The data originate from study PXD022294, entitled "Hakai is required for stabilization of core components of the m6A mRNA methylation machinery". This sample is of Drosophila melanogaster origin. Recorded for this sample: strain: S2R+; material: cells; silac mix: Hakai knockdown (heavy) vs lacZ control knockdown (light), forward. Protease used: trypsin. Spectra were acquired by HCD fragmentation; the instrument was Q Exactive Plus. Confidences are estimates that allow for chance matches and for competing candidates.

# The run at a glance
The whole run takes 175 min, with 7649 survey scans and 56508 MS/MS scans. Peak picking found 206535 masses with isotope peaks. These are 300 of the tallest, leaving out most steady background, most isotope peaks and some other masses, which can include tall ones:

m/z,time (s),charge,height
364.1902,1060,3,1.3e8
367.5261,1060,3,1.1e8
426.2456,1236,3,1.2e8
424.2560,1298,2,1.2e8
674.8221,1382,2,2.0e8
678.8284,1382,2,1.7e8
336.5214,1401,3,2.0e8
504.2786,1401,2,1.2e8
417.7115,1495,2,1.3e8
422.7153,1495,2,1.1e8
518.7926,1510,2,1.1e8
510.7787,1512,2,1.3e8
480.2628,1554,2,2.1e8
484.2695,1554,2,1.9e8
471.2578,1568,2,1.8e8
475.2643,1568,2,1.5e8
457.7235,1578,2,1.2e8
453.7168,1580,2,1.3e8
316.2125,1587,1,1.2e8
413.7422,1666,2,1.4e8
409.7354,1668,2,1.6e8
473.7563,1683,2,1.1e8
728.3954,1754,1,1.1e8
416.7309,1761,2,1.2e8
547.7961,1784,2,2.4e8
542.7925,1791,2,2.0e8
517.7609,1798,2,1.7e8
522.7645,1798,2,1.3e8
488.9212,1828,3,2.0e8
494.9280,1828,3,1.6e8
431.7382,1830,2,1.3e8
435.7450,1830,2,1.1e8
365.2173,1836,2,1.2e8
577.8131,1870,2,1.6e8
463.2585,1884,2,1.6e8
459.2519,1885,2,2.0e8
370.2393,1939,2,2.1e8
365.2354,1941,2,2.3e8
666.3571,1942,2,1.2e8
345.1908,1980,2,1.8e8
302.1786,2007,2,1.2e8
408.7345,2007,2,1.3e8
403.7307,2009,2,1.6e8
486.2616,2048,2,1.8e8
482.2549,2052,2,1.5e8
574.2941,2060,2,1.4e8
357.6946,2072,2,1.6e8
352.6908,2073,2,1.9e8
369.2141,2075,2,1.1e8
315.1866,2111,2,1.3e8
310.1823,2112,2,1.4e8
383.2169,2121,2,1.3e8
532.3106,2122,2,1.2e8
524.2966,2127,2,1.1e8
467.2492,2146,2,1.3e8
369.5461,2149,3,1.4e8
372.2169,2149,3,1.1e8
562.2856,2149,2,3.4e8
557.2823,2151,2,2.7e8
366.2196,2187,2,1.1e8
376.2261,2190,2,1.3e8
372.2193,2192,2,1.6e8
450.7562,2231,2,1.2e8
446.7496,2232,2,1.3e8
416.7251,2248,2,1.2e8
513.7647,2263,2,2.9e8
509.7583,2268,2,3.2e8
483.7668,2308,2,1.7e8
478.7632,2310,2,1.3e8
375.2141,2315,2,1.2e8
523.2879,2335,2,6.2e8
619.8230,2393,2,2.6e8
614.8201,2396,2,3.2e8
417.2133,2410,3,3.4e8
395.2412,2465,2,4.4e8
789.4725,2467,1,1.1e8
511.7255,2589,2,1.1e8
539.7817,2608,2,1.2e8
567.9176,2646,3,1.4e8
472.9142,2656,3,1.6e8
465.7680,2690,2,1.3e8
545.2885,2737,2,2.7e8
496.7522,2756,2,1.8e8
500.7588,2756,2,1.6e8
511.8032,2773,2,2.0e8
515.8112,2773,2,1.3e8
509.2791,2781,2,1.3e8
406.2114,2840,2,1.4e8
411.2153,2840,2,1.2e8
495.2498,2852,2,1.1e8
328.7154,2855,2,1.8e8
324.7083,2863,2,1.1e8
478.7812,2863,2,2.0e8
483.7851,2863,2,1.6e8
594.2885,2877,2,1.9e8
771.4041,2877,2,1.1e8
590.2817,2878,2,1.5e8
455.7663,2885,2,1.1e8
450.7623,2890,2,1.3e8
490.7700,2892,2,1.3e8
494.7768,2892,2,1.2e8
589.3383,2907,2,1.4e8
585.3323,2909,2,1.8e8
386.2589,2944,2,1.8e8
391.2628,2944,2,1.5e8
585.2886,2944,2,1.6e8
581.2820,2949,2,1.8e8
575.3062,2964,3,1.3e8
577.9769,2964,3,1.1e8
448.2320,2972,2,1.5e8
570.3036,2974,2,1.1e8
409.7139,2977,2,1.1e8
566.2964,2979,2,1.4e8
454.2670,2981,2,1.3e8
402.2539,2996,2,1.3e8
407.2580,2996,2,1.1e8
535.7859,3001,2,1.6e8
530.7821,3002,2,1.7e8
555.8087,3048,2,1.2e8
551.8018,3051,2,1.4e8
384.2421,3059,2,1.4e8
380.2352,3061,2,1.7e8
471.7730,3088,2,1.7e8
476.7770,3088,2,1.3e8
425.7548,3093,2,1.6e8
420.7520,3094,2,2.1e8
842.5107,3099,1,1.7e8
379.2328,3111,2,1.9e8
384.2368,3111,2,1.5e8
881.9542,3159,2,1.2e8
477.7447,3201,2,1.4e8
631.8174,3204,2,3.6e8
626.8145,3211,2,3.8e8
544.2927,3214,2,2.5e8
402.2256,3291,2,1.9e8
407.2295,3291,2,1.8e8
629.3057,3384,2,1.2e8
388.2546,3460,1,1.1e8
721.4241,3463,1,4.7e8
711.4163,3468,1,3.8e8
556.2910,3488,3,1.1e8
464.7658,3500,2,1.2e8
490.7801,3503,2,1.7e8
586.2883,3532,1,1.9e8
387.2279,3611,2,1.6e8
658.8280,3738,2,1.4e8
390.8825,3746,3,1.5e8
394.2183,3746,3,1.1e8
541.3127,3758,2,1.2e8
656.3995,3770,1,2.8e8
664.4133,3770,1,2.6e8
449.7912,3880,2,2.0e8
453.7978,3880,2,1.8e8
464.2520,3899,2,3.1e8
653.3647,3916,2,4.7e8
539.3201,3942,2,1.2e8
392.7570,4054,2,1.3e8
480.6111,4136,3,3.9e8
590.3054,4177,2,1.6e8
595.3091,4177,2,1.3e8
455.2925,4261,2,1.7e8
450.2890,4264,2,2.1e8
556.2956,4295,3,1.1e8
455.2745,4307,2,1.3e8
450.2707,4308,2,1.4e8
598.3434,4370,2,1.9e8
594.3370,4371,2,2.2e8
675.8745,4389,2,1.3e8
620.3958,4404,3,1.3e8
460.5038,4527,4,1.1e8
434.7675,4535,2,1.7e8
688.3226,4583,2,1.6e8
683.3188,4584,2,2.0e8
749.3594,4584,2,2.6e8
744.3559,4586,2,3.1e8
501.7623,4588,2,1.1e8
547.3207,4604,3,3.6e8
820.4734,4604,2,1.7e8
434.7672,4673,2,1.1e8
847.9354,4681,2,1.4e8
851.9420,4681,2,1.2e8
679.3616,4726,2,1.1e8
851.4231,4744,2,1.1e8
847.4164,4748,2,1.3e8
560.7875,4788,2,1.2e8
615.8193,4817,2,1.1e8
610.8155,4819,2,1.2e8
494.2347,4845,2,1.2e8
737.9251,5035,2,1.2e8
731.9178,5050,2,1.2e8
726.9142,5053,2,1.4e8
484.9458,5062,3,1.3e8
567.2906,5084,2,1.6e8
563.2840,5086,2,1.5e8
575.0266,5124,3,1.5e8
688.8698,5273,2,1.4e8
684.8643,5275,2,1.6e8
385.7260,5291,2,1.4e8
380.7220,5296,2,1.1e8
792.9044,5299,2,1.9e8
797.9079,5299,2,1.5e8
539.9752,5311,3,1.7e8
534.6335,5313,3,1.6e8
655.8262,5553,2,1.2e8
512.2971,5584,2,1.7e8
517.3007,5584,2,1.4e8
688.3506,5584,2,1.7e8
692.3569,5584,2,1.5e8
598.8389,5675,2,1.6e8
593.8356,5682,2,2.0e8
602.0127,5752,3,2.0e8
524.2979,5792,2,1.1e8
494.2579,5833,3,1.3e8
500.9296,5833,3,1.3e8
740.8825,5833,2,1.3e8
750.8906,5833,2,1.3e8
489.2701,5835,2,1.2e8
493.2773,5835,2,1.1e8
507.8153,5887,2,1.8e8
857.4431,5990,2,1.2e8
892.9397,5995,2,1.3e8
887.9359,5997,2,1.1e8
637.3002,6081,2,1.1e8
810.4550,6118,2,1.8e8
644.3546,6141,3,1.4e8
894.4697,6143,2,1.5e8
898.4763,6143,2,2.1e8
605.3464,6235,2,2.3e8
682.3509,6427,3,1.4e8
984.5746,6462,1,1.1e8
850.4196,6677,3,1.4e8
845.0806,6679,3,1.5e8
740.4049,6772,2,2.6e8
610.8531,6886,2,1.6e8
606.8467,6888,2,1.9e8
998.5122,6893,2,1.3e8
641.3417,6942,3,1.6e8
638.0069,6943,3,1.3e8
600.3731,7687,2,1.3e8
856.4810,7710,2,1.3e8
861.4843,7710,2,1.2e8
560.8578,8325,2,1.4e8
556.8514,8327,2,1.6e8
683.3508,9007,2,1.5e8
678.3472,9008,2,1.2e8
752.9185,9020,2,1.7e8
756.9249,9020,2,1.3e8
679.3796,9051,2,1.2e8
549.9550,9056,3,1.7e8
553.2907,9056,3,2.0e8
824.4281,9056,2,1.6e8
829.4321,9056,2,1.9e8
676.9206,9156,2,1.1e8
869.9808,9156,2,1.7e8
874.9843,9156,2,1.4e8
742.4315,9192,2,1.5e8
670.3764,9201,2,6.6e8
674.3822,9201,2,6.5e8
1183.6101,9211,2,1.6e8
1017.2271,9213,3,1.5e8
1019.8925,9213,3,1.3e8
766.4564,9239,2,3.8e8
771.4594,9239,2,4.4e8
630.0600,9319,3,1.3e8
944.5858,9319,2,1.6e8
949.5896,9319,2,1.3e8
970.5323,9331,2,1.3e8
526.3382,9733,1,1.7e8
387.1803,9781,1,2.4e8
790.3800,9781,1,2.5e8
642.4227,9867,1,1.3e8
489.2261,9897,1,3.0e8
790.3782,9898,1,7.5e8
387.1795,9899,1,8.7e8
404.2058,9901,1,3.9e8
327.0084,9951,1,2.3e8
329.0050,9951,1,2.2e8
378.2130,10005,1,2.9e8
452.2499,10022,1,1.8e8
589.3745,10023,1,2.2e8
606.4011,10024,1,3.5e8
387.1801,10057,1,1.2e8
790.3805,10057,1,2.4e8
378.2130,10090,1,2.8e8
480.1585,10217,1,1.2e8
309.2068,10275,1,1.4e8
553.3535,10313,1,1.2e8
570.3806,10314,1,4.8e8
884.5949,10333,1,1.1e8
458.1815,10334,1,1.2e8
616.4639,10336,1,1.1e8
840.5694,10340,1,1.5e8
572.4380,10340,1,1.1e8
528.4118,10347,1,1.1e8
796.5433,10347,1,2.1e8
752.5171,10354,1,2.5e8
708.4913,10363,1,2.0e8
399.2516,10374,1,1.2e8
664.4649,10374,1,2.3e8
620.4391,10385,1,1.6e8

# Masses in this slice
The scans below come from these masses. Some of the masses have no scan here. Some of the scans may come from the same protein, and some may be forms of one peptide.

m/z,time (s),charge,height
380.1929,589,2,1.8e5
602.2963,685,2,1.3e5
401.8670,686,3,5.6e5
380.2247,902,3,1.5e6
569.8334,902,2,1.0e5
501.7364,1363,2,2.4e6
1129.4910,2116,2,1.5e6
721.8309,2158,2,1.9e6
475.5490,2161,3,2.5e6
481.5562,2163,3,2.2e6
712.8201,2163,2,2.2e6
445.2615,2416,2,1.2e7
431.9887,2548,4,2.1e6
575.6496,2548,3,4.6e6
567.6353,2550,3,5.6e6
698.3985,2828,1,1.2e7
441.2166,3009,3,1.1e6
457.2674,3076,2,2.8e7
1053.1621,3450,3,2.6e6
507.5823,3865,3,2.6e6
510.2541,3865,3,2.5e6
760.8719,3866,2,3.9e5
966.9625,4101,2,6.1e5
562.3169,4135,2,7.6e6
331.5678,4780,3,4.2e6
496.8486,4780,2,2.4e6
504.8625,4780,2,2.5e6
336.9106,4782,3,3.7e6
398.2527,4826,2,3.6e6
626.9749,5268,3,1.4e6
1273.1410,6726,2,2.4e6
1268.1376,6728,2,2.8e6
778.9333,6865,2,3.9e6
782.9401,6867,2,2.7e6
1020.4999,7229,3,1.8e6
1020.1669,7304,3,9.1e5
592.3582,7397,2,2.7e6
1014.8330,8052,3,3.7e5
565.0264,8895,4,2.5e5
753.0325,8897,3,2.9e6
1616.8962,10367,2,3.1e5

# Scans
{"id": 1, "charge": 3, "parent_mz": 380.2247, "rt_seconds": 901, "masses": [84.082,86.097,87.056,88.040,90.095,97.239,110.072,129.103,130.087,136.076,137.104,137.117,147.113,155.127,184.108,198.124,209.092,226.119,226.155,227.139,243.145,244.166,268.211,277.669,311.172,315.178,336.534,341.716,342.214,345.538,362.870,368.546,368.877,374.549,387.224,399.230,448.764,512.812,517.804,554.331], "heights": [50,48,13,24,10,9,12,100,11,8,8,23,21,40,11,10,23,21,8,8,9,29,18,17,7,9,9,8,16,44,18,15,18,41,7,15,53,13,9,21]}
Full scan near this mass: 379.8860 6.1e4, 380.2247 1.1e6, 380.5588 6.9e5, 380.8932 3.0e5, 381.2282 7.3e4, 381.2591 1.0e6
Peptide call: NKVDKPNVPK - very strong, 99%
From: LD14179p (Dmel\CG17249, Q9W0B6)
Fragment assignments: y_1-H2O 129.103; y_8++ 448.764; immonium K-NH3 84.082; precursor-NH3+++ 374.549; y_2 244.166; immonium D 88.040; y_1 147.113; b_2-NH3 226.119; y_5 554.331; y_5++ 277.669; b_3 342.214; y_7++ 399.230; y_9++ 512.812; a_1 87.056; y_1-NH3 130.087; b_2 243.145; y_6++ 341.716; y_2-NH3 227.139; y_2-H2O 226.155; int(PNV) 311.172

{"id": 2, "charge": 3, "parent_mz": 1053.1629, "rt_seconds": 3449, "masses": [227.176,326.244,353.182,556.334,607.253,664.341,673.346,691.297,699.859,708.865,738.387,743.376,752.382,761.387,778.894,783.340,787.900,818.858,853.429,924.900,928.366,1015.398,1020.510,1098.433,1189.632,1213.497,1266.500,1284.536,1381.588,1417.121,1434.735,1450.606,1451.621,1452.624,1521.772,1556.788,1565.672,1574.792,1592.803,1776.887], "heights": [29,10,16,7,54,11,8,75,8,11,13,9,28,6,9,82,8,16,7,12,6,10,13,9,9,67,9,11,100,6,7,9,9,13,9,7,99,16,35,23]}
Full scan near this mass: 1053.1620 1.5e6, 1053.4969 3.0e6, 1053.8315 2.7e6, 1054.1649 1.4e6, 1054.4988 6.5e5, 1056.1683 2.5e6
Peptide call: ILVTETDKSTTSSASAP(ox)APAPTSSTDEENHP - weak, 40% / anything else - weak, 60%
From: Endoplasmic reticulum lectin 1 (Dmel\CG6766, Q9VKC7), if the peptide is right
Fragment assignments: y_13 1381.588; y_15 1565.672; y_15++ 783.340; y_13++ 691.297; y_11 1213.497; y_11++ 607.253; b_16 1592.803; b_2 227.176; b_15-H2O++ 752.382; b_18 1776.887; b_16-H2O 1574.792; int(AP(ox)AP) 353.182; y_16++ 818.858; y_14 1452.624; y_12 1284.536; b_14-H2O++ 708.865; b_3 326.244; y_9 1015.398; y_10-H2O 1098.433; b_11 1189.632; b_15 1521.772; b_16-H2O++ 787.900; b_13-H2O++ 673.346; b_17++ 853.429; b_14 1434.735; b_5 556.334; b_15++ 761.387; y_8 928.366

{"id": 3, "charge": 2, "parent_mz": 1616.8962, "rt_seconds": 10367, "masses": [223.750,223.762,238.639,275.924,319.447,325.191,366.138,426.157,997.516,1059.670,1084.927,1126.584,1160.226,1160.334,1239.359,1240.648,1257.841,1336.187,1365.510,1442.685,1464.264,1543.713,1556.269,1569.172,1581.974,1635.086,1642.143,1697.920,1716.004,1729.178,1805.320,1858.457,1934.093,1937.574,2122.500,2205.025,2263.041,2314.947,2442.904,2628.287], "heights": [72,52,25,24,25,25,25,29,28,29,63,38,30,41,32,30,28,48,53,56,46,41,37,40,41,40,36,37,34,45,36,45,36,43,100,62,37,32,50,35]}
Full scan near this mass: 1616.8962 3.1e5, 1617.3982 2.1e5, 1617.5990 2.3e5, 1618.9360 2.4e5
Peptide call: no peptide assigned

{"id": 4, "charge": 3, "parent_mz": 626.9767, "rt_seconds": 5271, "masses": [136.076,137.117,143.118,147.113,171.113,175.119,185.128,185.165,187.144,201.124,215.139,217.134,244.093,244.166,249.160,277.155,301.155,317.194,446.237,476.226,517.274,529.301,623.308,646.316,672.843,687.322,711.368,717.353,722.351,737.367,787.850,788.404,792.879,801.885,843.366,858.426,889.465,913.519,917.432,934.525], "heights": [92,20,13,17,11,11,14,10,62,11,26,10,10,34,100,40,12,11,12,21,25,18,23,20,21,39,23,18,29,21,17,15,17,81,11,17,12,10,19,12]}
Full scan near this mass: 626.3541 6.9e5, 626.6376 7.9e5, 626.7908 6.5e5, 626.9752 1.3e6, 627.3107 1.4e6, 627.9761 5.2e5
Peptide call: YLEEVAEKEAAEAEAAR - very strong, 99%
From: LD14179p (Dmel\CG17249, Q9W0B6)
Fragment assignments: a_2 249.160; immonium Y 136.076; y_15++ 801.885; b_2 277.155; y_5 517.274; y_12++ 623.308; y_14++ 737.367; y_13++ 672.843; y_6 646.316; y_9 917.432; y_7 717.353; y_15-H2O++ 792.879; y_16++ 858.426; int(VA-CO) 143.118; y_4 446.237; y_1 175.119; y_3 317.194; int(VA) 171.113

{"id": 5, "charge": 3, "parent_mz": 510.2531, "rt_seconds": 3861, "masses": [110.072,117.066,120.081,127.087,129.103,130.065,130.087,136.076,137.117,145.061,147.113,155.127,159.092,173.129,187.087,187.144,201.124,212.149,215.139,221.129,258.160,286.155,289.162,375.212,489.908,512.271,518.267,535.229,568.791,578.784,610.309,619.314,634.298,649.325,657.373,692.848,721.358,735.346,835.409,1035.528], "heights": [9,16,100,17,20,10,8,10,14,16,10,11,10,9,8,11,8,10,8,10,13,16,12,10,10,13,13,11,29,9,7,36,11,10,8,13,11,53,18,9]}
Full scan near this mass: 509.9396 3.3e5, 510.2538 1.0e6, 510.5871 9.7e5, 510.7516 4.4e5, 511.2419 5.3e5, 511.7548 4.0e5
Peptide call: SGFTTSIWHHYGK(+8) - very strong, 99%
From: Endoplasmic reticulum lectin 1 (Dmel\CG6766, Q9VKC7)
Fragment assignments: immonium F 120.081; y_10++ 619.314; y_9++ 568.791; y_6 835.409; a_2 117.066; b_2 145.061; y_1-H2O 137.117; y_11++ 692.848; y_8++ 518.267; y_4 512.271; y_1 155.127; y_12++ 721.358; y_2 212.149; immonium Y 136.076; immonium W 159.092; y_5 649.325; y_3 375.212; immonium H 110.072; y_8 1035.528; int(SI-CO) 173.129; int(SI) 201.124; y_10-H2O++ 610.309

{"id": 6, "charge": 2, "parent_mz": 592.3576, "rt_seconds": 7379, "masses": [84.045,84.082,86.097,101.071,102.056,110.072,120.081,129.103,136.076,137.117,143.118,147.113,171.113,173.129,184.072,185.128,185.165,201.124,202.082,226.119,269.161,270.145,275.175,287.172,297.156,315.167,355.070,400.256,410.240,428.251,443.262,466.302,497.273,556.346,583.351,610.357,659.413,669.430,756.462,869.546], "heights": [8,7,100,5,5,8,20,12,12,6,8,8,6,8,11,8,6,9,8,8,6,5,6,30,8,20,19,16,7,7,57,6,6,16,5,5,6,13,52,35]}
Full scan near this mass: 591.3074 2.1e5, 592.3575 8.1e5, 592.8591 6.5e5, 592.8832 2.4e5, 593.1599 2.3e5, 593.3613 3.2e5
Peptide call: GSGLLSLLPQAK - very strong, 99%
From: LD14179p (Dmel\CG17249, Q9W0B6)
Fragment assignments: immonium L/I 86.097; y_4 443.262; y_7 756.462; y_8 869.546; a_4 287.172; b_4 315.167; a_5 400.256; y_5 556.346; y_6 669.430; y_1-H2O 129.103; b_3-H2O 184.072; y_2-NH3 201.124; int(GL-CO) 143.118; y_1 147.113; b_3 202.082; b_4-H2O 297.156; int(PQ) 226.119; immonium Q-NH3 84.045; b_5 428.251; b_5-H2O 410.240; immonium K-NH3 84.082; b_6-H2O 497.273; int(GL) 171.113; precursor-H2O++ 583.351; immonium Q 101.071; b_7-H2O 610.357

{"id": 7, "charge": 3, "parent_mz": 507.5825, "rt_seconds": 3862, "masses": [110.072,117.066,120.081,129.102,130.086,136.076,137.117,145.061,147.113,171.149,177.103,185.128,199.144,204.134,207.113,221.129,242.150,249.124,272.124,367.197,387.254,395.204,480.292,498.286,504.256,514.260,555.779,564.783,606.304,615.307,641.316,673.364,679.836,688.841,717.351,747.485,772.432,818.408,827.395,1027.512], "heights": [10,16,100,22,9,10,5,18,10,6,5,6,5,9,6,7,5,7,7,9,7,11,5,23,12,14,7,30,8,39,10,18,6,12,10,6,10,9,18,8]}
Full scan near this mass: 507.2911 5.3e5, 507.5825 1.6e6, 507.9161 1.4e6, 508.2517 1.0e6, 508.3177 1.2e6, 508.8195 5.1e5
Compared with scan 5, the neutral mass is about 8.01 Da lighter. The peaks in common include that scan's b_2. Shifted by that mass: that scan's y_1 to 147.113, y_2 to 204.134, y_3 to 367.197, y_4 to 504.256, y_5 to 641.316.
Peptide call: SGFTTSIWHHYGK - very strong, 99%
From: Endoplasmic reticulum lectin 1 (Dmel\CG6766, Q9VKC7)
Fragment assignments: immonium F 120.081; y_10++ 615.307; y_9++ 564.783; y_1-H2O 129.102; y_6 827.395; b_2 145.061; a_2 117.066; y_8++ 514.260; y_11++ 688.841; y_4 504.256; y_5 641.316; y_1 147.113; immonium Y 136.076; y_12++ 717.351; immonium H 110.072; y_3 367.197; y_1-NH3 130.086; y_2 204.134; y_8 1027.512; y_10-H2O++ 606.304; y_9-H2O++ 555.779; int(FT-CO) 221.129; int(FT) 249.124; y_11-H2O++ 679.836

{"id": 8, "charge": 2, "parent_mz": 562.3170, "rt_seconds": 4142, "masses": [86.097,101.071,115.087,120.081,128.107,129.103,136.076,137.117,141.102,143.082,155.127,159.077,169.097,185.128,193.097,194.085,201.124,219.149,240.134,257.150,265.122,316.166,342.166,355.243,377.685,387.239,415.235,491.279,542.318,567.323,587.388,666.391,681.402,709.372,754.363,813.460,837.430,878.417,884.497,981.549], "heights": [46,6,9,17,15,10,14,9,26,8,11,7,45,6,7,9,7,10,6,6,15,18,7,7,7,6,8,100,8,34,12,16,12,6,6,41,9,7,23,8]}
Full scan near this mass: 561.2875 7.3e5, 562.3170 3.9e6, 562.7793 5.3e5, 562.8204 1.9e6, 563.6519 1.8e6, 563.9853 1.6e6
Peptide call: AAPAFVPDTVK(+8) - very strong, 99%
From: LD14179p (Dmel\CG17249, Q9W0B6)
Fragment assignments: y_9++ 491.279; int(AP) 169.097; y_7 813.460; y_5 567.323; int(AP-CO) 141.102; y_8 884.497; int(PAF) 316.166; immonium F 120.081; y_6 666.391; y_1 155.127; a_2 115.087; y_1-H2O 137.117; int(PAFV) 415.235; y_9 981.549; b_2 143.082; y_3 355.243; int(TV) 201.124; b_3 240.134

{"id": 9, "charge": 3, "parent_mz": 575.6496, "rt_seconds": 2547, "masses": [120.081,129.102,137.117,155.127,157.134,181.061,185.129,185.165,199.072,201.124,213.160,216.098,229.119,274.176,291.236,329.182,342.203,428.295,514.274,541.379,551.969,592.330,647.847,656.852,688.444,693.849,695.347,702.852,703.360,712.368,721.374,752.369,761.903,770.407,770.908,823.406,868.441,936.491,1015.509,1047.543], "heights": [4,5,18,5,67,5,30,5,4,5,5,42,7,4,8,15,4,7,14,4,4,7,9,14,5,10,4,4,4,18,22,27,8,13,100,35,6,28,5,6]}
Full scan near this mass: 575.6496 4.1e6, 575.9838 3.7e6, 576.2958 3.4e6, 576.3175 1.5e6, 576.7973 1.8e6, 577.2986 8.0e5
Peptide call: AIVEEK(+8)DDEFLHK(+8)K(+8) - very strong, 99%
From: LD14179p (Dmel\CG17249, Q9W0B6)
Fragment assignments: y_12++ 770.908; a_2 157.134; b_2 185.129; y_11++ 721.374; y_1-H2O 137.117; y_11-H2O++ 712.368; y_12+++ 514.274; y_10++ 656.852; y_10-H2O++ 647.847; y_12-H2O++ 761.903; y_2 291.236; y_3 428.295; int(VE) 229.119; y_9++ 592.330; y_8 1047.543; int(VE-CO) 201.124; y_5 688.444; y_1 155.127; int(IV-CO) 185.165; int(IV) 213.160; immonium F 120.081; y_4 541.379; y_13+++ 551.969; int(IVE) 342.203; int(HK(+8)) 274.176

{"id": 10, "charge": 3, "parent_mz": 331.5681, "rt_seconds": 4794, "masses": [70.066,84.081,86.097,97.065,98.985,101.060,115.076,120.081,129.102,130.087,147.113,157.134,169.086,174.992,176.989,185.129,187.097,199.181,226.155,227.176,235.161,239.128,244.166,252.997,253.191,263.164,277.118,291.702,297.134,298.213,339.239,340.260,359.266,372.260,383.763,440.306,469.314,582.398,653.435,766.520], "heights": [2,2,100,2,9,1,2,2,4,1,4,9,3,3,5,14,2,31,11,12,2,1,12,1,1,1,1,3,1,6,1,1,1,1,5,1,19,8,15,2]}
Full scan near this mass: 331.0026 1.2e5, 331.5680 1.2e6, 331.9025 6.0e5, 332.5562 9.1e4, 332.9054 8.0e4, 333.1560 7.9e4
Peptide call: LLLALPKPK - very strong, 99%
From: LD14179p (Dmel\CG17249, Q9W0B6)
Fragment assignments: immonium L/I 86.097; a_2 199.181; y_4 469.314; y_6 653.435; int(LA) 185.129; y_2 244.166; b_2 227.176; y_2-H2O 226.155; int(LA-CO) 157.134; y_5 582.398; int(LLA) 298.213; y_7++ 383.763; y_1-H2O 129.102; y_1 147.113; y_5++ 291.702; immonium P 70.066; immonium K-NH3 84.081; y_4++ 235.161; y_7 766.520; y_8++ 440.306; b_3 340.260; y_3 372.260; y_1-NH3 130.087; int(LPK) 339.239

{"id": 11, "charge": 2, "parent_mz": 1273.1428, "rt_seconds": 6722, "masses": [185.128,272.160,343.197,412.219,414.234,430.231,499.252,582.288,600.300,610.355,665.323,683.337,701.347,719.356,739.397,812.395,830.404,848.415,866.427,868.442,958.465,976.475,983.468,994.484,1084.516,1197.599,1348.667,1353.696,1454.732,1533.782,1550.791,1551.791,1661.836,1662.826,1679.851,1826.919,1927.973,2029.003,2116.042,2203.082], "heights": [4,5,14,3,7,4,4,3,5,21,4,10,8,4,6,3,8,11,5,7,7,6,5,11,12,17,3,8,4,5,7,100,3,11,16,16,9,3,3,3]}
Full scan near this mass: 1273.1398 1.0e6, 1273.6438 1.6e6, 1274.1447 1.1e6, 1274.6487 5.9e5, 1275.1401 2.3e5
Peptide call: SALASSTTFQPTGVLTDEEPVAGTR(+10) - very strong, 99%
From: LD14179p (Dmel\CG17249, Q9W0B6)
Fragment assignments: y_15 1551.791; y_6 610.355; y_11 1197.599; y_16 1679.851; y_17 1826.919; b_4 343.197; y_10 1084.516; y_16-NH3 1662.826; b_10 994.484; b_9-H2O 848.415; y_18 1927.973; y_13 1353.696; b_8-H2O 701.347; y_4 414.234; y_8 868.442; b_10-H2O 976.475; y_7 739.397; y_9 983.468; y_15-H2O 1533.782; b_7-H2O 600.300; b_3 272.160; b_9 866.427; y_14 1454.732; b_8 719.356; b_5 430.231; y_1 185.128; b_6-H2O 499.252; y_19 2029.003; y_16-H2O 1661.836; b_22 2203.082; b_5-H2O 412.219; b_14 1348.667; y_20 2116.042

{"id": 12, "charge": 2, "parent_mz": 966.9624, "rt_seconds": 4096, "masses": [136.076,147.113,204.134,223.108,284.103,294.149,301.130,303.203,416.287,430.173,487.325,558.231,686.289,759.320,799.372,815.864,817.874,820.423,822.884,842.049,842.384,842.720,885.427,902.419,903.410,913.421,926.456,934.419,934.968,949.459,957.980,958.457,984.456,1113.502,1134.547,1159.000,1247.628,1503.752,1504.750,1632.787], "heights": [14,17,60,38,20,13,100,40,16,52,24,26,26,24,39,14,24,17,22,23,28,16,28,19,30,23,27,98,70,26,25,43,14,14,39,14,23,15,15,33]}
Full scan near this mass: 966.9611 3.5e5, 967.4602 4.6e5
Peptide call: YHEQQLNAEAM(ox)DALVGK - very strong, 99%
From: LD14179p (Dmel\CG17249, Q9W0B6)
Fragment assignments: b_2 301.130; y_2 204.134; b_3 430.173; precursor-NH3++ 958.457; y_3 303.203; b_6 799.372; y_11 1134.547; y_15 1632.787; y_16++ 885.427; y_9 949.459; b_4 558.231; b_5 686.289; b_13++ 759.320; y_5 487.325; b_7 913.421; y_12 1247.628; y_1 147.113; y_8 820.423; y_4 416.287; y_14 iso1 1504.750; y_14 1503.752; b_14++ 815.864; b_8 984.456; b_9 1113.502; immonium Y 136.076

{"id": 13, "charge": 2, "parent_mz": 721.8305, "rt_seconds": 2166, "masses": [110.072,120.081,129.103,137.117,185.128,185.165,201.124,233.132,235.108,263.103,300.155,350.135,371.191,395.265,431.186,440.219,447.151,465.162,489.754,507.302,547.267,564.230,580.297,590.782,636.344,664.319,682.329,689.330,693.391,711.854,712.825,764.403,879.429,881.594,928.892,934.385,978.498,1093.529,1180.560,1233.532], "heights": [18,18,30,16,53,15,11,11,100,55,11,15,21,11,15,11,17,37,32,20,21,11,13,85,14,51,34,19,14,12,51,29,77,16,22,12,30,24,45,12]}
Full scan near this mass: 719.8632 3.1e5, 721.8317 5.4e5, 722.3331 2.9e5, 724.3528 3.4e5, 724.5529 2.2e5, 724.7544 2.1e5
Peptide call: DFSDVDQEK(+8)ADR(+10) - very strong, 99%
From: LD14179p (Dmel\CG17249, Q9W0B6)
Fragment assignments: a_2 235.108; y_10++ 590.782; y_7 879.429; b_2 263.103; y_1 185.128; y_11++ 664.319; precursor-H2O++ 712.825; y_10 1180.560; b_4 465.162; y_8++ 489.754; y_8 978.498; y_6 764.403; y_9 1093.529; y_9++ 547.267; y_3 371.191; y_4 507.302; immonium F 120.081; b_4-H2O 447.151; b_3 350.135; y_5 636.344; b_5 564.230; y_7++ 440.219; y_2 300.155

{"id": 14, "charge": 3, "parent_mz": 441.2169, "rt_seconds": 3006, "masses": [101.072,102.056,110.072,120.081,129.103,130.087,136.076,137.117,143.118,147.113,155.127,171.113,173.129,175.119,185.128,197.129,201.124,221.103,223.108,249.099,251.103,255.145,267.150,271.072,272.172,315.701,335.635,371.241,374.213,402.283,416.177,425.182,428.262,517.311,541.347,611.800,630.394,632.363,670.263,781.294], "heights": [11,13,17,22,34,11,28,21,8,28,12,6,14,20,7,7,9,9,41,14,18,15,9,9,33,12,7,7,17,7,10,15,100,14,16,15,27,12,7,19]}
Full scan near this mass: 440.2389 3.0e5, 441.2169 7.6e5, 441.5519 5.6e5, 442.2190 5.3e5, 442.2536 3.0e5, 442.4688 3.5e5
Peptide call: GTHC(nem)EQIGVPR - very strong, 99%
From: Endoplasmic reticulum lectin 1 (Dmel\CG6766, Q9VKC7)
Fragment assignments: y_4 428.262; y_2 272.172; y_1 175.119; b_6 781.294; immonium H 110.072; y_5 541.347; y_2-NH3 255.145; immonium E 102.056; immonium Q 101.072; y_3 371.241

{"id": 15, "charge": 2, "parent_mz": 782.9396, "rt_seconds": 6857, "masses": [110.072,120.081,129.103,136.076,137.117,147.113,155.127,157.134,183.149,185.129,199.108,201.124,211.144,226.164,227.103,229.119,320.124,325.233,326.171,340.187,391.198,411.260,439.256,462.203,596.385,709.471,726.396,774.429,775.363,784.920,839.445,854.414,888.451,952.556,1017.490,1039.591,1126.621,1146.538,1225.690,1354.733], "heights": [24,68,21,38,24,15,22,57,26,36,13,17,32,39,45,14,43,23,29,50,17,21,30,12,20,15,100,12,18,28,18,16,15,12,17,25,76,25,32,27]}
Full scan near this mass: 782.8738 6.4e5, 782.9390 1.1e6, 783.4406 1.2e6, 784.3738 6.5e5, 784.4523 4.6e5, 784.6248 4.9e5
Peptide call: LPEVSSNEISALVAK(+8) - very strong, 99%
From: LD14179p (Dmel\CG17249, Q9W0B6)
Fragment assignments: y_14++ 726.396; y_11 1126.621; int(AL-CO) 157.134; b_3 340.187; int(PE) 227.103; y_2 226.164; int(AL) 185.129; y_12 1225.690; b_2 211.144; b_4 439.256; int(PEV) 326.171; y_13 1354.733; a_2 183.149; y_10 1039.591; y_1-H2O 137.117; y_3 325.233; y_1 155.127; a_4 411.260; y_6 596.385; int(IS) 201.124; y_7 709.471; int(EV) 229.119; int(PE-CO) 199.108; precursor-NH3++ 774.429; y_9 952.556

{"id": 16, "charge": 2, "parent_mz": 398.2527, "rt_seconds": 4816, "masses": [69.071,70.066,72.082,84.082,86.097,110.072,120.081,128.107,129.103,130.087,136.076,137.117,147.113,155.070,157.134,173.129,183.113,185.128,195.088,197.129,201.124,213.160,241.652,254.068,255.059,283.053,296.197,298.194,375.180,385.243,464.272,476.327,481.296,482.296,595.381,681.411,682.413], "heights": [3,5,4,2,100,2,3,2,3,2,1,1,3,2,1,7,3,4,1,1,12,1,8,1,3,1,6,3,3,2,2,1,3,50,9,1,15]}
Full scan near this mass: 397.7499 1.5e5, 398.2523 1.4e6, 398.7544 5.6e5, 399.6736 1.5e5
Peptide call: ISIPSLR(+10) - very strong, 99%
From: LD14179p (Dmel\CG17249, Q9W0B6)
Fragment assignments: immonium L/I 86.097; y_4 482.296; y_6 682.413; b_2 201.124; y_5 595.381; y_4++ 241.652; a_2 173.129; b_3-H2O 296.197; immonium P 70.066; y_1 185.128; b_2-H2O 183.113; y_5++ 298.194; y_3 385.243

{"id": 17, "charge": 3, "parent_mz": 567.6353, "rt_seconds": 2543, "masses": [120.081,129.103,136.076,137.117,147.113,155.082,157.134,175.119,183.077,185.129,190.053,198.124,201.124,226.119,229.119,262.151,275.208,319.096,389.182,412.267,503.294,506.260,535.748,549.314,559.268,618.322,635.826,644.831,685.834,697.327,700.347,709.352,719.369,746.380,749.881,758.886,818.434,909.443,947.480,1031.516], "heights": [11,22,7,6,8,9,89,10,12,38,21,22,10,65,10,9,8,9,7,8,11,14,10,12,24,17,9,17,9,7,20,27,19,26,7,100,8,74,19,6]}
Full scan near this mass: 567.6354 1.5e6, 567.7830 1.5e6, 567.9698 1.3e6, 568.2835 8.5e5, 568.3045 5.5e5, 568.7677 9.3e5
Relative to scan 9, this peptide measures about 24.04 Da lighter. Recurring here: that scan's b_2. Shifted by that mass, divided by the ion's charge: that scan's y_10++ to 644.831, y_11++ to 709.352, y_12++ to 758.886, y_12+++ to 506.260.
Peptide call: AIVEEKDDEFLHKK - very strong, 99%
From: LD14179p (Dmel\CG17249, Q9W0B6)
Fragment assignments: y_12++ 758.886; a_2 157.134; b_2 185.129; y_11++ 709.352; y_3-NH3++ 198.124; y_1-H2O 129.103; y_11-H2O++ 700.347; y_10++ 644.831; y_12+++ 506.260; immonium F 120.081; int(VE) 229.119; int(VE-CO) 201.124; y_10-H2O++ 635.826; y_2 275.208; y_1 147.113; y_3 412.267; y_12-H2O++ 749.881; y_8 1031.516

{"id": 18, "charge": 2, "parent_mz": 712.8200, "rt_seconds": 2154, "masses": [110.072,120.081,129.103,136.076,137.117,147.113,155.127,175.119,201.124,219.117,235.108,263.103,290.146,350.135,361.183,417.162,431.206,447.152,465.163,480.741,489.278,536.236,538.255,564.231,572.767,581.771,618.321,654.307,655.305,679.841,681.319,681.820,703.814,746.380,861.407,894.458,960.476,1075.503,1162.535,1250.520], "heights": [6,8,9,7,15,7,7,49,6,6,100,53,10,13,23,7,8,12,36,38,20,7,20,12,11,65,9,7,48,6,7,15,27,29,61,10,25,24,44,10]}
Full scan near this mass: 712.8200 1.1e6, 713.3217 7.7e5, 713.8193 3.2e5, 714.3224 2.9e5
Against scan 13, the neutral mass is about 18.02 Da lighter. Shared peaks include that scan's b_2, b_3, b_4 and b_5. Shifted by that mass, divided by the ion's charge: that scan's y_4 to 489.278, y_5 to 618.321, y_6 to 746.380, y_7 to 861.407, y_7++ to 431.206.
Peptide call: DFSDVDQEKADR - very strong, 99%
From: LD14179p (Dmel\CG17249, Q9W0B6)
Fragment assignments: a_2 235.108; y_10++ 581.771; y_7 861.407; b_2 263.103; y_1 175.119; y_11++ 655.305; y_10 1162.535; y_8++ 480.741; b_4 465.163; y_6 746.380; precursor-H2O++ 703.814; y_8 960.476; y_9 1075.503; y_3 361.183; y_9++ 538.255; y_4 489.278; b_3 350.135; b_4-H2O 447.152; b_5 564.231; y_10-H2O++ 572.767; y_2 290.146; b_11 1250.520; y_5 618.321; y_7++ 431.206; immonium F 120.081; int(SDVD) 417.162; a_5 536.236

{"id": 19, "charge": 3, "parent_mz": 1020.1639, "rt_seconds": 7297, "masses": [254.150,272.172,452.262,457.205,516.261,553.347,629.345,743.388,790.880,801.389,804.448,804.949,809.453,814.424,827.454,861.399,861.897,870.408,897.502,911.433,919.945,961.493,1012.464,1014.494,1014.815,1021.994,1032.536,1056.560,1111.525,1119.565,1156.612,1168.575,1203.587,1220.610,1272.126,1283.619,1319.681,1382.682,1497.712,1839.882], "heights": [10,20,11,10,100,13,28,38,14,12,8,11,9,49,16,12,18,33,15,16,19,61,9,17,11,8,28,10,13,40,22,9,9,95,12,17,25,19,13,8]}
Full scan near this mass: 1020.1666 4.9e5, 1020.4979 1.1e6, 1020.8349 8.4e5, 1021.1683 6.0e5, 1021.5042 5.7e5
Peptide call: VTAPAKDLENEDVDNQVTSAFANLPM(ox)PR - very strong, 99%
From: LD14179p (Dmel\CG17249, Q9W0B6)
Fragment assignments: y_4 516.261; y_11 1220.610; y_8 961.493; y_7 814.424; y_10 1119.565; y_6 743.388; b_16++ 870.408; y_5 629.345; y_9 1032.536; y_12 1319.681; y_11-CH4SO 1156.612; y_2 272.172; b_17++ 919.945; b_13 1382.682; b_16-NH3++ 861.897; precursor-NH3+++ 1014.494; b_12 1283.619; b_17-NH3++ 911.433; y_8-CH4SO 897.502; b_14 1497.712; b_16-H2O++ 861.399; b_24++ 1272.126; y_4-CH4SO 452.262; b_3-H2O 254.150; int(VDNQ) 457.205; y_11-NH3 1203.587

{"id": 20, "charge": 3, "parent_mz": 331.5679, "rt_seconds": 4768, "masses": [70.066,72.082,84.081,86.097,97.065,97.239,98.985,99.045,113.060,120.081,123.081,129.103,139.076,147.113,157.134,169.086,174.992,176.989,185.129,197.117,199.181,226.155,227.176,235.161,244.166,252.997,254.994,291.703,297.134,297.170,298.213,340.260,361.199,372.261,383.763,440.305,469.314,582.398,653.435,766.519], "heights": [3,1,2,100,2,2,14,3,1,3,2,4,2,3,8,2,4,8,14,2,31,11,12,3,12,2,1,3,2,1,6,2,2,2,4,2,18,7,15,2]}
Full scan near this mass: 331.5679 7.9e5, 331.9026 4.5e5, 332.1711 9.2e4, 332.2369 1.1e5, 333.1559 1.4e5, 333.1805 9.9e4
Same precursor as scan 10 and at about the same time. Recurring here: that scan's y_4, y_4++, y_5, y_5++, y_6, y_7, y_7++ and y_8++.
Peptide call: LLLALPKPK - very strong, 99%
From: LD14179p (Dmel\CG17249, Q9W0B6)
Fragment assignments: immonium L/I 86.097; a_2 199.181; y_4 469.314; y_6 653.435; int(LA) 185.129; b_2 227.176; y_2 244.166; y_2-H2O 226.155; int(LA-CO) 157.134; y_5 582.398; int(LLA) 298.213; y_7++ 383.763; y_1-H2O 129.103; y_5++ 291.703; y_1 147.113; immonium P 70.066; y_4++ 235.161; immonium K-NH3 84.081; y_8++ 440.305; y_3 372.261; y_7 766.519; b_3 340.260

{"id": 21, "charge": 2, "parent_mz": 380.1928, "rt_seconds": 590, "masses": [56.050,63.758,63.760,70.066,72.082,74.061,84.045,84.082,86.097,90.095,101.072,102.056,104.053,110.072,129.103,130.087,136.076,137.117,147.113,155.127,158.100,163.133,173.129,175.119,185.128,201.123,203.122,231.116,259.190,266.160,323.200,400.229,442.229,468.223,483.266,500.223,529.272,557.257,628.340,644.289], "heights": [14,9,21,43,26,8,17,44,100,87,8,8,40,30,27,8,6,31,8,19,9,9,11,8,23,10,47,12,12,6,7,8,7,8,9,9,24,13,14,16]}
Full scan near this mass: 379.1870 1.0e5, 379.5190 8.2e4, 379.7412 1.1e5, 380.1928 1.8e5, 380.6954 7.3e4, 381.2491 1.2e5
Peptide call: MVEASSK(+8) - moderate, 70% / anything else - very weak, 30%
From: LD14179p (Dmel\CG17249, Q9W0B6), if the peptide is right
Fragment assignments: a_2 203.122; immonium M 104.053; y_1-H2O 137.117; immonium V 72.082; y_5 529.272; y_1 155.127; immonium E-H2O 84.045; y_6 628.340; b_2 231.116; b_5-H2O 500.223; immonium E 102.056; y_4 400.229

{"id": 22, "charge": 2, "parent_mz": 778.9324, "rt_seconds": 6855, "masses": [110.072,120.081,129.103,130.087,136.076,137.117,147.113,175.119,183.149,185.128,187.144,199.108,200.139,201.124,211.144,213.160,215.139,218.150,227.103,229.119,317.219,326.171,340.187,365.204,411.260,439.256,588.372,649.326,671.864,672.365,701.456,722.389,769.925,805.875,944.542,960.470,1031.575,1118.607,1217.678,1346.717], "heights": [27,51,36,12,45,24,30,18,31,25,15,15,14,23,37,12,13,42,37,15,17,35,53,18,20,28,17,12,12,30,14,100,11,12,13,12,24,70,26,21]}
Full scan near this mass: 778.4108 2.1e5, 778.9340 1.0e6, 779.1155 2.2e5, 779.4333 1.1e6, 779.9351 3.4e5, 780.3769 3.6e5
Compared with scan 15, the neutral mass is about 8.01 Da lighter. Recurring here: that scan's b_2, b_3 and b_4. Moved by the same mass: scan 15's y_1 to 147.113, y_2 to 218.150, y_3 to 317.219, y_6 to 588.372, y_7 to 701.456.
Peptide call: LPEVSSNEISALVAK - very strong, 99%
From: LD14179p (Dmel\CG17249, Q9W0B6)
Fragment assignments: y_14++ 722.389; y_11 1118.607; b_3 340.187; y_2 218.150; int(PE) 227.103; b_2 211.144; y_1-H2O 129.103; int(PEV) 326.171; a_2 183.149; y_1 147.113; b_4 439.256; y_12 1217.678; int(AL) 185.128; y_10 1031.575; y_2-NH3 201.124; y_13 1346.717; a_4 411.260; y_3 317.219; y_6 588.372; int(PE-CO) 199.108; int(EV) 229.119; y_7 701.456; y_2-H2O 200.139; y_9 944.542; y_1-NH3 130.087; int(LV) 213.160; precursor-H2O++ 769.925

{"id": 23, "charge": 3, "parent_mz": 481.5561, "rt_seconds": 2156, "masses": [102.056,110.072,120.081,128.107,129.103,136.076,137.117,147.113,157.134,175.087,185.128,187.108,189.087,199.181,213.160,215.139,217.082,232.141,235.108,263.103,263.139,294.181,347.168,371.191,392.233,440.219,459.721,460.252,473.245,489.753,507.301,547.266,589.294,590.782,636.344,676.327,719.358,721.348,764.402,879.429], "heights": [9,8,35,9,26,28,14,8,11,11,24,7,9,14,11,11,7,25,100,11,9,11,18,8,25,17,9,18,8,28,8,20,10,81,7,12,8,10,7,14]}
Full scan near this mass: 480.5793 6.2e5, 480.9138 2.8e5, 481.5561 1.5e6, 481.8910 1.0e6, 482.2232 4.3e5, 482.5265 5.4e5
Same neutral mass as scan 13, at another charge and at about the same time. Shared peaks include that scan's y_4, y_5, y_6, y_7, y_7++, y_8++, y_9++ and y_10++.
Peptide call: DFSDVDQEK(+8)ADR(+10) - very strong, 99%
From: LD14179p (Dmel\CG17249, Q9W0B6)
Fragment assignments: a_2 235.108; y_10++ 590.782; immonium F 120.081; y_8++ 489.753; y_1 185.128; y_9++ 547.266; y_7++ 440.219; y_7 879.429; b_2 263.103; immonium E 102.056; y_4 507.301; y_3 371.191; y_6 764.402; y_5 636.344

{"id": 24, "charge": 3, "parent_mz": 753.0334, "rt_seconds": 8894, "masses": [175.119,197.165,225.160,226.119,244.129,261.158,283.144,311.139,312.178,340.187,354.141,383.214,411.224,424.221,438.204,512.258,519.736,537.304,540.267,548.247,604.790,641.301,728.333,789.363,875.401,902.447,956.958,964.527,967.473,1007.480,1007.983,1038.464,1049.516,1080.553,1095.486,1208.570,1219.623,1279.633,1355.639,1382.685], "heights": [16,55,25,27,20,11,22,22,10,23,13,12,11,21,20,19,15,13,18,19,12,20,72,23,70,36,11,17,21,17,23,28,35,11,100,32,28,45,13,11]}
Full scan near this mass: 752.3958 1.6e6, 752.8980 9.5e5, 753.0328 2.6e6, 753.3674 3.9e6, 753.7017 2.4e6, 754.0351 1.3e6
Peptide call: DKTSEVELFLGYFSEEAHR - very strong, 99%
From: Endoplasmic reticulum lectin 1 (Dmel\CG6766, Q9VKC7)
Fragment assignments: y_9 1095.486; y_6 728.333; y_7 875.401; b_8 902.447; b_9 1049.516; y_10 1208.570; y_8 1038.464; b_11 1219.623; b_2-H2O 226.119; y_17++ iso1 1007.983; b_7 789.363; int(YF-CO) 283.144; int(YF) 311.139; b_2 244.129; y_5 641.301; y_7++ 438.204; y_9++ 548.247; y_4 512.258; y_17++ 1007.480; y_1 175.119; y_8++ 519.736; y_11 1355.639; y_3 383.214; y_10++ 604.790; int(LF) 261.158; b_12 1382.685; y_16++ 956.958; y_2 312.178

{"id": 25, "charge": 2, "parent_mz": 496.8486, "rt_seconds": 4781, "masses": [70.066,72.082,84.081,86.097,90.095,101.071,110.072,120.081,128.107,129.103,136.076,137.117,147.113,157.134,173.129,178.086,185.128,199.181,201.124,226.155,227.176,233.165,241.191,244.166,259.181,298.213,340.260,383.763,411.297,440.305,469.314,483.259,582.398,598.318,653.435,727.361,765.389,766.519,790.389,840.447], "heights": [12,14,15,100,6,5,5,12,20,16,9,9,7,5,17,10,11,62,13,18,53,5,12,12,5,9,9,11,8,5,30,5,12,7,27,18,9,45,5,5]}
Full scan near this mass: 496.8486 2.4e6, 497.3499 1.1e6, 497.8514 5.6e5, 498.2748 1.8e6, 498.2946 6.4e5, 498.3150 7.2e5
Same neutral mass as scan 10, in a different charge state and at about the same time. Shared peaks include scan 10's y_1, y_2, y_4, y_5, y_6, y_7, y_7++ and y_8++.
Peptide call: LLLALPKPK - very strong, 99%
From: LD14179p (Dmel\CG17249, Q9W0B6)
Fragment assignments: immonium L/I 86.097; a_2 199.181; b_2 227.176; y_7 766.519; y_4 469.314; y_6 653.435; y_2-H2O 226.155; y_1-H2O 129.103; immonium K-NH3 84.081; y_5 582.398; y_2 244.166; immonium P 70.066; int(LA) 185.128; y_7++ 383.763; b_3 340.260; int(LLA) 298.213; b_4 411.297; y_1 147.113; int(LA-CO) 157.134; y_8++ 440.305

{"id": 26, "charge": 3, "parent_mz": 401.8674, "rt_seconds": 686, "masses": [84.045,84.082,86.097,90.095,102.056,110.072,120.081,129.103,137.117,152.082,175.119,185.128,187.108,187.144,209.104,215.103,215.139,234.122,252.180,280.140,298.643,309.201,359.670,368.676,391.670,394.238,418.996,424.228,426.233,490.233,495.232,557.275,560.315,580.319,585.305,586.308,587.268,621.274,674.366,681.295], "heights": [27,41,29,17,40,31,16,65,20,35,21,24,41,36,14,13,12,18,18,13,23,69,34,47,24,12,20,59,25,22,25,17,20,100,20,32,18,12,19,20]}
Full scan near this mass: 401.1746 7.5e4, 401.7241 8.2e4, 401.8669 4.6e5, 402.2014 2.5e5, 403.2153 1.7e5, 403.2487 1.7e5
Peptide call: AAHNTEGVDGPK(+8) - very strong, 99%
From: LD14179p (Dmel\CG17249, Q9W0B6)
Fragment assignments: y_6 580.319; y_3 309.201; y_4 424.228; immonium E 102.056; immonium H 110.072; immonium E-H2O 84.045; b_5 495.232; b_7 681.295; y_1-H2O 137.117; y_2 252.180; b_3 280.140

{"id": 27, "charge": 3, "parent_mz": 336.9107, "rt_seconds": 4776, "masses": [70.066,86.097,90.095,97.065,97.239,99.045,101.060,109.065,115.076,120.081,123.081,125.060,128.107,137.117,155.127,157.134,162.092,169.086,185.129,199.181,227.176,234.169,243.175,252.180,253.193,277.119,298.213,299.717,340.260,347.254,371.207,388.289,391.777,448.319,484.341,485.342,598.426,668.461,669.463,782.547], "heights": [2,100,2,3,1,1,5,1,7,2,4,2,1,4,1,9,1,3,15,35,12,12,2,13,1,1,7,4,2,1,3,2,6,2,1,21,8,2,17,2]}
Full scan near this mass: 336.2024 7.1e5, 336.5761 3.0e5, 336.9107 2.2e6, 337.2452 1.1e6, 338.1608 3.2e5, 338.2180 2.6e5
Compared with scan 25, this peptide measures about 16.03 Da heavier. The peaks in common include that scan's b_2 and b_3. Shifted by that mass, divided by the ion's charge: that scan's y_4 to 485.342, y_5 to 598.426, y_6 to 669.463, y_7 to 782.547, y_7++ to 391.777.
Peptide call: LLLALPK(+8)PK(+8) - very strong, 99%
From: LD14179p (Dmel\CG17249, Q9W0B6)
Fragment assignments: immonium L/I 86.097; a_2 199.181; y_4 485.342; y_6 669.463; int(LA) 185.129; y_2 252.180; b_2 227.176; y_2-H2O 234.169; int(LA-CO) 157.134; y_5 598.426; int(LLA) 298.213; y_7++ 391.777; y_5++ 299.717; y_1-H2O 137.117; immonium P 70.066; y_8++ 448.319; y_4++ 243.175; y_7 782.547; b_3 340.260; y_3 388.289; y_1 155.127; int(LPK(+8)) 347.254

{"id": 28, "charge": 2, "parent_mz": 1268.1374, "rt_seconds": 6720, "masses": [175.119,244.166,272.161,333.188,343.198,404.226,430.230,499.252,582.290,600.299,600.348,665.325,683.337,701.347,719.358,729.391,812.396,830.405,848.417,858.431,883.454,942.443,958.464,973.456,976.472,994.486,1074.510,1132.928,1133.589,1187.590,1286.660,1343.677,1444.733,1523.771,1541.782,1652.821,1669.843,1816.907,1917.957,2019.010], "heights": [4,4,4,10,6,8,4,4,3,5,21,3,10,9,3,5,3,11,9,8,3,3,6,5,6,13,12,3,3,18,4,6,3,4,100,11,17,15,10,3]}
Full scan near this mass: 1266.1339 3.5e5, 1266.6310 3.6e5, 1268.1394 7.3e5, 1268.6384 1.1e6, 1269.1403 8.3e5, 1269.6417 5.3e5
Against scan 11, this peptide measures about 10.01 Da lighter. Recurring here: scan 11's b_3, b_4, b_5, b_8 and b_10. Moved by the same mass: that scan's y_1 to 175.119, y_4 to 404.226, y_6 to 600.348, y_7 to 729.391, y_8 to 858.431.
Peptide call: SALASSTTFQPTGVLTDEEPVAGTR - very strong, 99%
From: LD14179p (Dmel\CG17249, Q9W0B6)
Fragment assignments: y_15 1541.782; y_6 600.348; y_11 1187.590; y_16 1669.843; y_17 1816.907; b_10 994.486; y_10 1074.510; y_16-NH3 1652.821; y_3 333.188; y_18 1917.957; b_9-H2O 848.417; b_8-H2O 701.347; y_4 404.226; y_8 858.431; b_10-H2O 976.472; y_13 1343.677; b_4 343.198; b_7-H2O 600.299; y_9 973.456; y_7 729.391; b_3 272.161; b_5 430.230; y_15-H2O 1523.771; y_1 175.119; y_12 1286.660; a_3 244.166; b_6-H2O 499.252; y_14 1444.733; b_8 719.358; y_19 2019.010

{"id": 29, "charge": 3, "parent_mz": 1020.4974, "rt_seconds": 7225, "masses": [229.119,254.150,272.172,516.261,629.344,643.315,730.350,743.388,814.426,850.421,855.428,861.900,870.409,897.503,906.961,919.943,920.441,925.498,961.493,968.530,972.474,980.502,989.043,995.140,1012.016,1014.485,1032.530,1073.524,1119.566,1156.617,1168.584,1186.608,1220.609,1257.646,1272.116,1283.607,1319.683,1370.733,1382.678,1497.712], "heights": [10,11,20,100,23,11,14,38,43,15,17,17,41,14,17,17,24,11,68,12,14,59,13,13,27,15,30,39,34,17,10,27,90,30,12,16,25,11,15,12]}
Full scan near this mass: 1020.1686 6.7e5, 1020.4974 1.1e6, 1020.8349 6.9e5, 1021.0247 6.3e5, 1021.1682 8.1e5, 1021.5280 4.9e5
Peptide call: VTAPAKDLENEDVDNQVTSAFANLPM(ox)PR picked at isotope +1 - strong, 95%
From: LD14179p (Dmel\CG17249, Q9W0B6)
Fragment assignments: y_4 516.261; y_11 1220.609; y_8 961.493; y_7 814.426; b_16++ 870.409; y_6 743.388; y_10 1119.566; y_9 1032.530; y_12 1319.683; b_17++ iso1 920.441; y_5 629.344; y_2 272.172; b_16-NH3++ 861.900; b_17++ 919.943; y_11-CH4SO 1156.617; b_12 1283.607; b_13 1382.678; precursor-NH3+++ 1014.485; a_9 897.503; b_24++ 1272.116; y_9-CH4SO 968.530; b_14 1497.712; b_9 925.498; b_3-H2O 254.150; b_11 1168.584; int(DL) 229.119

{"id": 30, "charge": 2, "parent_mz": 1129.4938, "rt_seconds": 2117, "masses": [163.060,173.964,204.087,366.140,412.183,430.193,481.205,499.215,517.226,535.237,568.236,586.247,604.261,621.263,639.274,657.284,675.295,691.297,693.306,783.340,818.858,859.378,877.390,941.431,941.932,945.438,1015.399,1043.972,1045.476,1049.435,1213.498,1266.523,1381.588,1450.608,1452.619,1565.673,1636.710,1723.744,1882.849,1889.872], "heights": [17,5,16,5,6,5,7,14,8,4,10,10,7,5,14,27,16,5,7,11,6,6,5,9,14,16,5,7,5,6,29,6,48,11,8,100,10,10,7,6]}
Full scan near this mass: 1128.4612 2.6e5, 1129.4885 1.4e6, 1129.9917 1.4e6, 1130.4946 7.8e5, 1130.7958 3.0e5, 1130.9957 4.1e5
Peptide call: STTSSASAP(ox)APAPTSSTDEENHP - weak, 40% / anything else - weak, 60%
From: Endoplasmic reticulum lectin 1 (Dmel\CG6766, Q9VKC7), if the peptide is right
Fragment assignments: y_15 1565.673; y_13 1381.588; y_11 1213.498; b_8-H2O 675.295; y_15++ 783.340; y_17 1723.744; y_16 1636.710; y_14 1452.619; b_6-H2O 517.226; b_8 693.306; b_7-H2O 604.261; y_12-H2O 1266.523; y_16++ 818.858; b_10-H2O 859.378; y_13++ 691.297; b_12 1045.476; b_10 877.390; y_9 1015.399; b_6 535.237

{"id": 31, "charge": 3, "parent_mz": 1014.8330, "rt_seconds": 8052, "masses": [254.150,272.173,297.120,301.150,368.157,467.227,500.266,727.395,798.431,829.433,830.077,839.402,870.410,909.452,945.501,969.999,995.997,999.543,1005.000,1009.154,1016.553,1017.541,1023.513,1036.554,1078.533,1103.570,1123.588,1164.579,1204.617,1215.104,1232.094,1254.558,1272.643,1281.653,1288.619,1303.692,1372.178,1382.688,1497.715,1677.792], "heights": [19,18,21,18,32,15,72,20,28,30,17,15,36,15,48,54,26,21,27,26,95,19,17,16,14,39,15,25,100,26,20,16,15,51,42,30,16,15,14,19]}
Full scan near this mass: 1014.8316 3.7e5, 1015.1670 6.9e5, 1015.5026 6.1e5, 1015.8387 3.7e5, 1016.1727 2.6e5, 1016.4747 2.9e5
Compared with scan 19, this peptide measures about 15.99 Da lighter. Recurring here: scan 19's b_13, b_14, b_16++ and y_2. Shifted by that mass: scan 19's y_4 to 500.266, y_6 to 727.395, y_7 to 798.431, y_8 to 945.501, y_10 to 1103.570.
Peptide call: VTAPAKDLENEDVDNQVTSAFANLPMPR - strong, 90%
From: LD14179p (Dmel\CG17249, Q9W0B6)
Fragment assignments: y_11 1204.617; y_4 500.266; y_8 945.501; y_10 1103.570; b_16++ 870.410; y_12 1303.692; y_7 798.431; precursor-NH3+++ 1009.154; y_6 727.395; b_3-H2O 254.150; y_2 272.173; b_13 1382.688; b_14 1497.715

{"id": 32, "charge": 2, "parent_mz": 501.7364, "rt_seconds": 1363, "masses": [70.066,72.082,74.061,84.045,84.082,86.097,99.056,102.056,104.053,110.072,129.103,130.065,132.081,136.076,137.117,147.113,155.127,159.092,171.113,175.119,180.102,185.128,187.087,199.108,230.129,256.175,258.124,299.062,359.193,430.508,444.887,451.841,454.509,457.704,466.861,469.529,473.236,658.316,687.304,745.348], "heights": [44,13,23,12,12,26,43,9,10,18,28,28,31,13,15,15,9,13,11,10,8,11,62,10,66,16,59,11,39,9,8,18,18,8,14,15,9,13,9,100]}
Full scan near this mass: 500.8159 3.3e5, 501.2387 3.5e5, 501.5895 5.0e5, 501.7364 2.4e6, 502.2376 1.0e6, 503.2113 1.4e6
Peptide call: AWSNANPDK - very strong, 99%
From: Endoplasmic reticulum lectin 1 (Dmel\CG6766, Q9VKC7)
Fragment assignments: y_7 745.348; a_2 230.129; b_2 258.124; immonium P 70.066; y_3 359.193; y_1-H2O 129.103; y_1 147.113; immonium W 159.092; y_6 658.316; immonium K-NH3 84.082; y_4 473.236; y_8-NH3++ 457.704

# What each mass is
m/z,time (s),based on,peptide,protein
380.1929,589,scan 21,MVEASSK(+8) (uncertain),"LD14179p (Q9W0B6), if the peptide is right"
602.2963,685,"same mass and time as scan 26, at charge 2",AAHNTEGVDGPK(+8),LD14179p (Q9W0B6)
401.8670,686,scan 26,AAHNTEGVDGPK(+8),LD14179p (Q9W0B6)
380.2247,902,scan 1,NKVDKPNVPK,LD14179p (Q9W0B6)
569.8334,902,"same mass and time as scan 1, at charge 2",NKVDKPNVPK,LD14179p (Q9W0B6)
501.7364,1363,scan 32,AWSNANPDK,Endoplasmic reticulum lectin 1 (Q9VKC7)
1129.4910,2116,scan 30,STTSSASAP(ox)APAPTSSTDEENHP (only a guess),"Endoplasmic reticulum lectin 1 (Q9VKC7), if the peptide is right"
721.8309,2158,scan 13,DFSDVDQEK(+8)ADR(+10),LD14179p (Q9W0B6)
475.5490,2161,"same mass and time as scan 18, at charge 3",DFSDVDQEKADR,LD14179p (Q9W0B6)
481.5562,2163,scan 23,DFSDVDQEK(+8)ADR(+10),LD14179p (Q9W0B6)
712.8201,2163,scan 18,DFSDVDQEKADR,LD14179p (Q9W0B6)
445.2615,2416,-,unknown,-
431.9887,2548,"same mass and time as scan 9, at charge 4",AIVEEK(+8)DDEFLHK(+8)K(+8),LD14179p (Q9W0B6)
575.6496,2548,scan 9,AIVEEK(+8)DDEFLHK(+8)K(+8),LD14179p (Q9W0B6)
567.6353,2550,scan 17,AIVEEKDDEFLHKK,LD14179p (Q9W0B6)
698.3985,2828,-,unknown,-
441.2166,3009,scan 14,GTHC(nem)EQIGVPR,Endoplasmic reticulum lectin 1 (Q9VKC7)
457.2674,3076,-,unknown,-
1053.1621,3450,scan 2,ILVTETDKSTTSSASAP(ox)APAPTSSTDEENHP (only a guess),"Endoplasmic reticulum lectin 1 (Q9VKC7), if the peptide is right"
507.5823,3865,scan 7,SGFTTSIWHHYGK,Endoplasmic reticulum lectin 1 (Q9VKC7)
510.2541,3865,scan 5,SGFTTSIWHHYGK(+8),Endoplasmic reticulum lectin 1 (Q9VKC7)
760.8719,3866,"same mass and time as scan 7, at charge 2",SGFTTSIWHHYGK,Endoplasmic reticulum lectin 1 (Q9VKC7)
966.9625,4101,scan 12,YHEQQLNAEAM(ox)DALVGK,LD14179p (Q9W0B6)
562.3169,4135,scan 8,AAPAFVPDTVK(+8),LD14179p (Q9W0B6)
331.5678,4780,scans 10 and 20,LLLALPKPK,LD14179p (Q9W0B6)
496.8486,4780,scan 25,LLLALPKPK,LD14179p (Q9W0B6)
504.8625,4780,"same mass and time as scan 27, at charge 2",LLLALPK(+8)PK(+8),LD14179p (Q9W0B6)
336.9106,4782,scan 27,LLLALPK(+8)PK(+8),LD14179p (Q9W0B6)
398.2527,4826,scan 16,ISIPSLR(+10),LD14179p (Q9W0B6)
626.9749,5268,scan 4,YLEEVAEKEAAEAEAAR,LD14179p (Q9W0B6)
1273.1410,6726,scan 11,SALASSTTFQPTGVLTDEEPVAGTR(+10),LD14179p (Q9W0B6)
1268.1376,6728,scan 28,SALASSTTFQPTGVLTDEEPVAGTR,LD14179p (Q9W0B6)
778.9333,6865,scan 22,LPEVSSNEISALVAK,LD14179p (Q9W0B6)
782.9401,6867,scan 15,LPEVSSNEISALVAK(+8),LD14179p (Q9W0B6)
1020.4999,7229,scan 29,VTAPAKDLENEDVDNQVTSAFANLPM(ox)PR picked at isotope +1,LD14179p (Q9W0B6)
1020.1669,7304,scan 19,VTAPAKDLENEDVDNQVTSAFANLPM(ox)PR,LD14179p (Q9W0B6)
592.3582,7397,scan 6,GSGLLSLLPQAK,LD14179p (Q9W0B6)
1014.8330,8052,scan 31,VTAPAKDLENEDVDNQVTSAFANLPMPR,LD14179p (Q9W0B6)
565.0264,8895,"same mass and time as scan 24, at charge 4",DKTSEVELFLGYFSEEAHR,Endoplasmic reticulum lectin 1 (Q9VKC7)
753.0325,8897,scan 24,DKTSEVELFLGYFSEEAHR,Endoplasmic reticulum lectin 1 (Q9VKC7)
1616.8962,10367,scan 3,unknown,-

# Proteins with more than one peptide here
- Scans 1, 4, 6, 8, 9, 10, 11, 12, 13, 15, 16, 17, 18, 19, 20, 22, 23, 25, 26, 27, 28, 29 and 31: 13 peptides of LD14179p (Dmel\CG17249, Q9W0B6). These scans cover residues 75-111, 118-131, 151-169, 172-193, 228-238, 242-253, 306-320, 332-348, 361-377 and 409-433 of its 472 residues. Scan 21 may belong here too.
- Scans 5, 7, 14, 24 and 32: 4 peptides of Endoplasmic reticulum lectin 1 (Dmel\CG6766, Q9VKC7). These scans cover residues 380-407 and 412-435 of its 525 residues. Scans 2 and 30 may belong here too.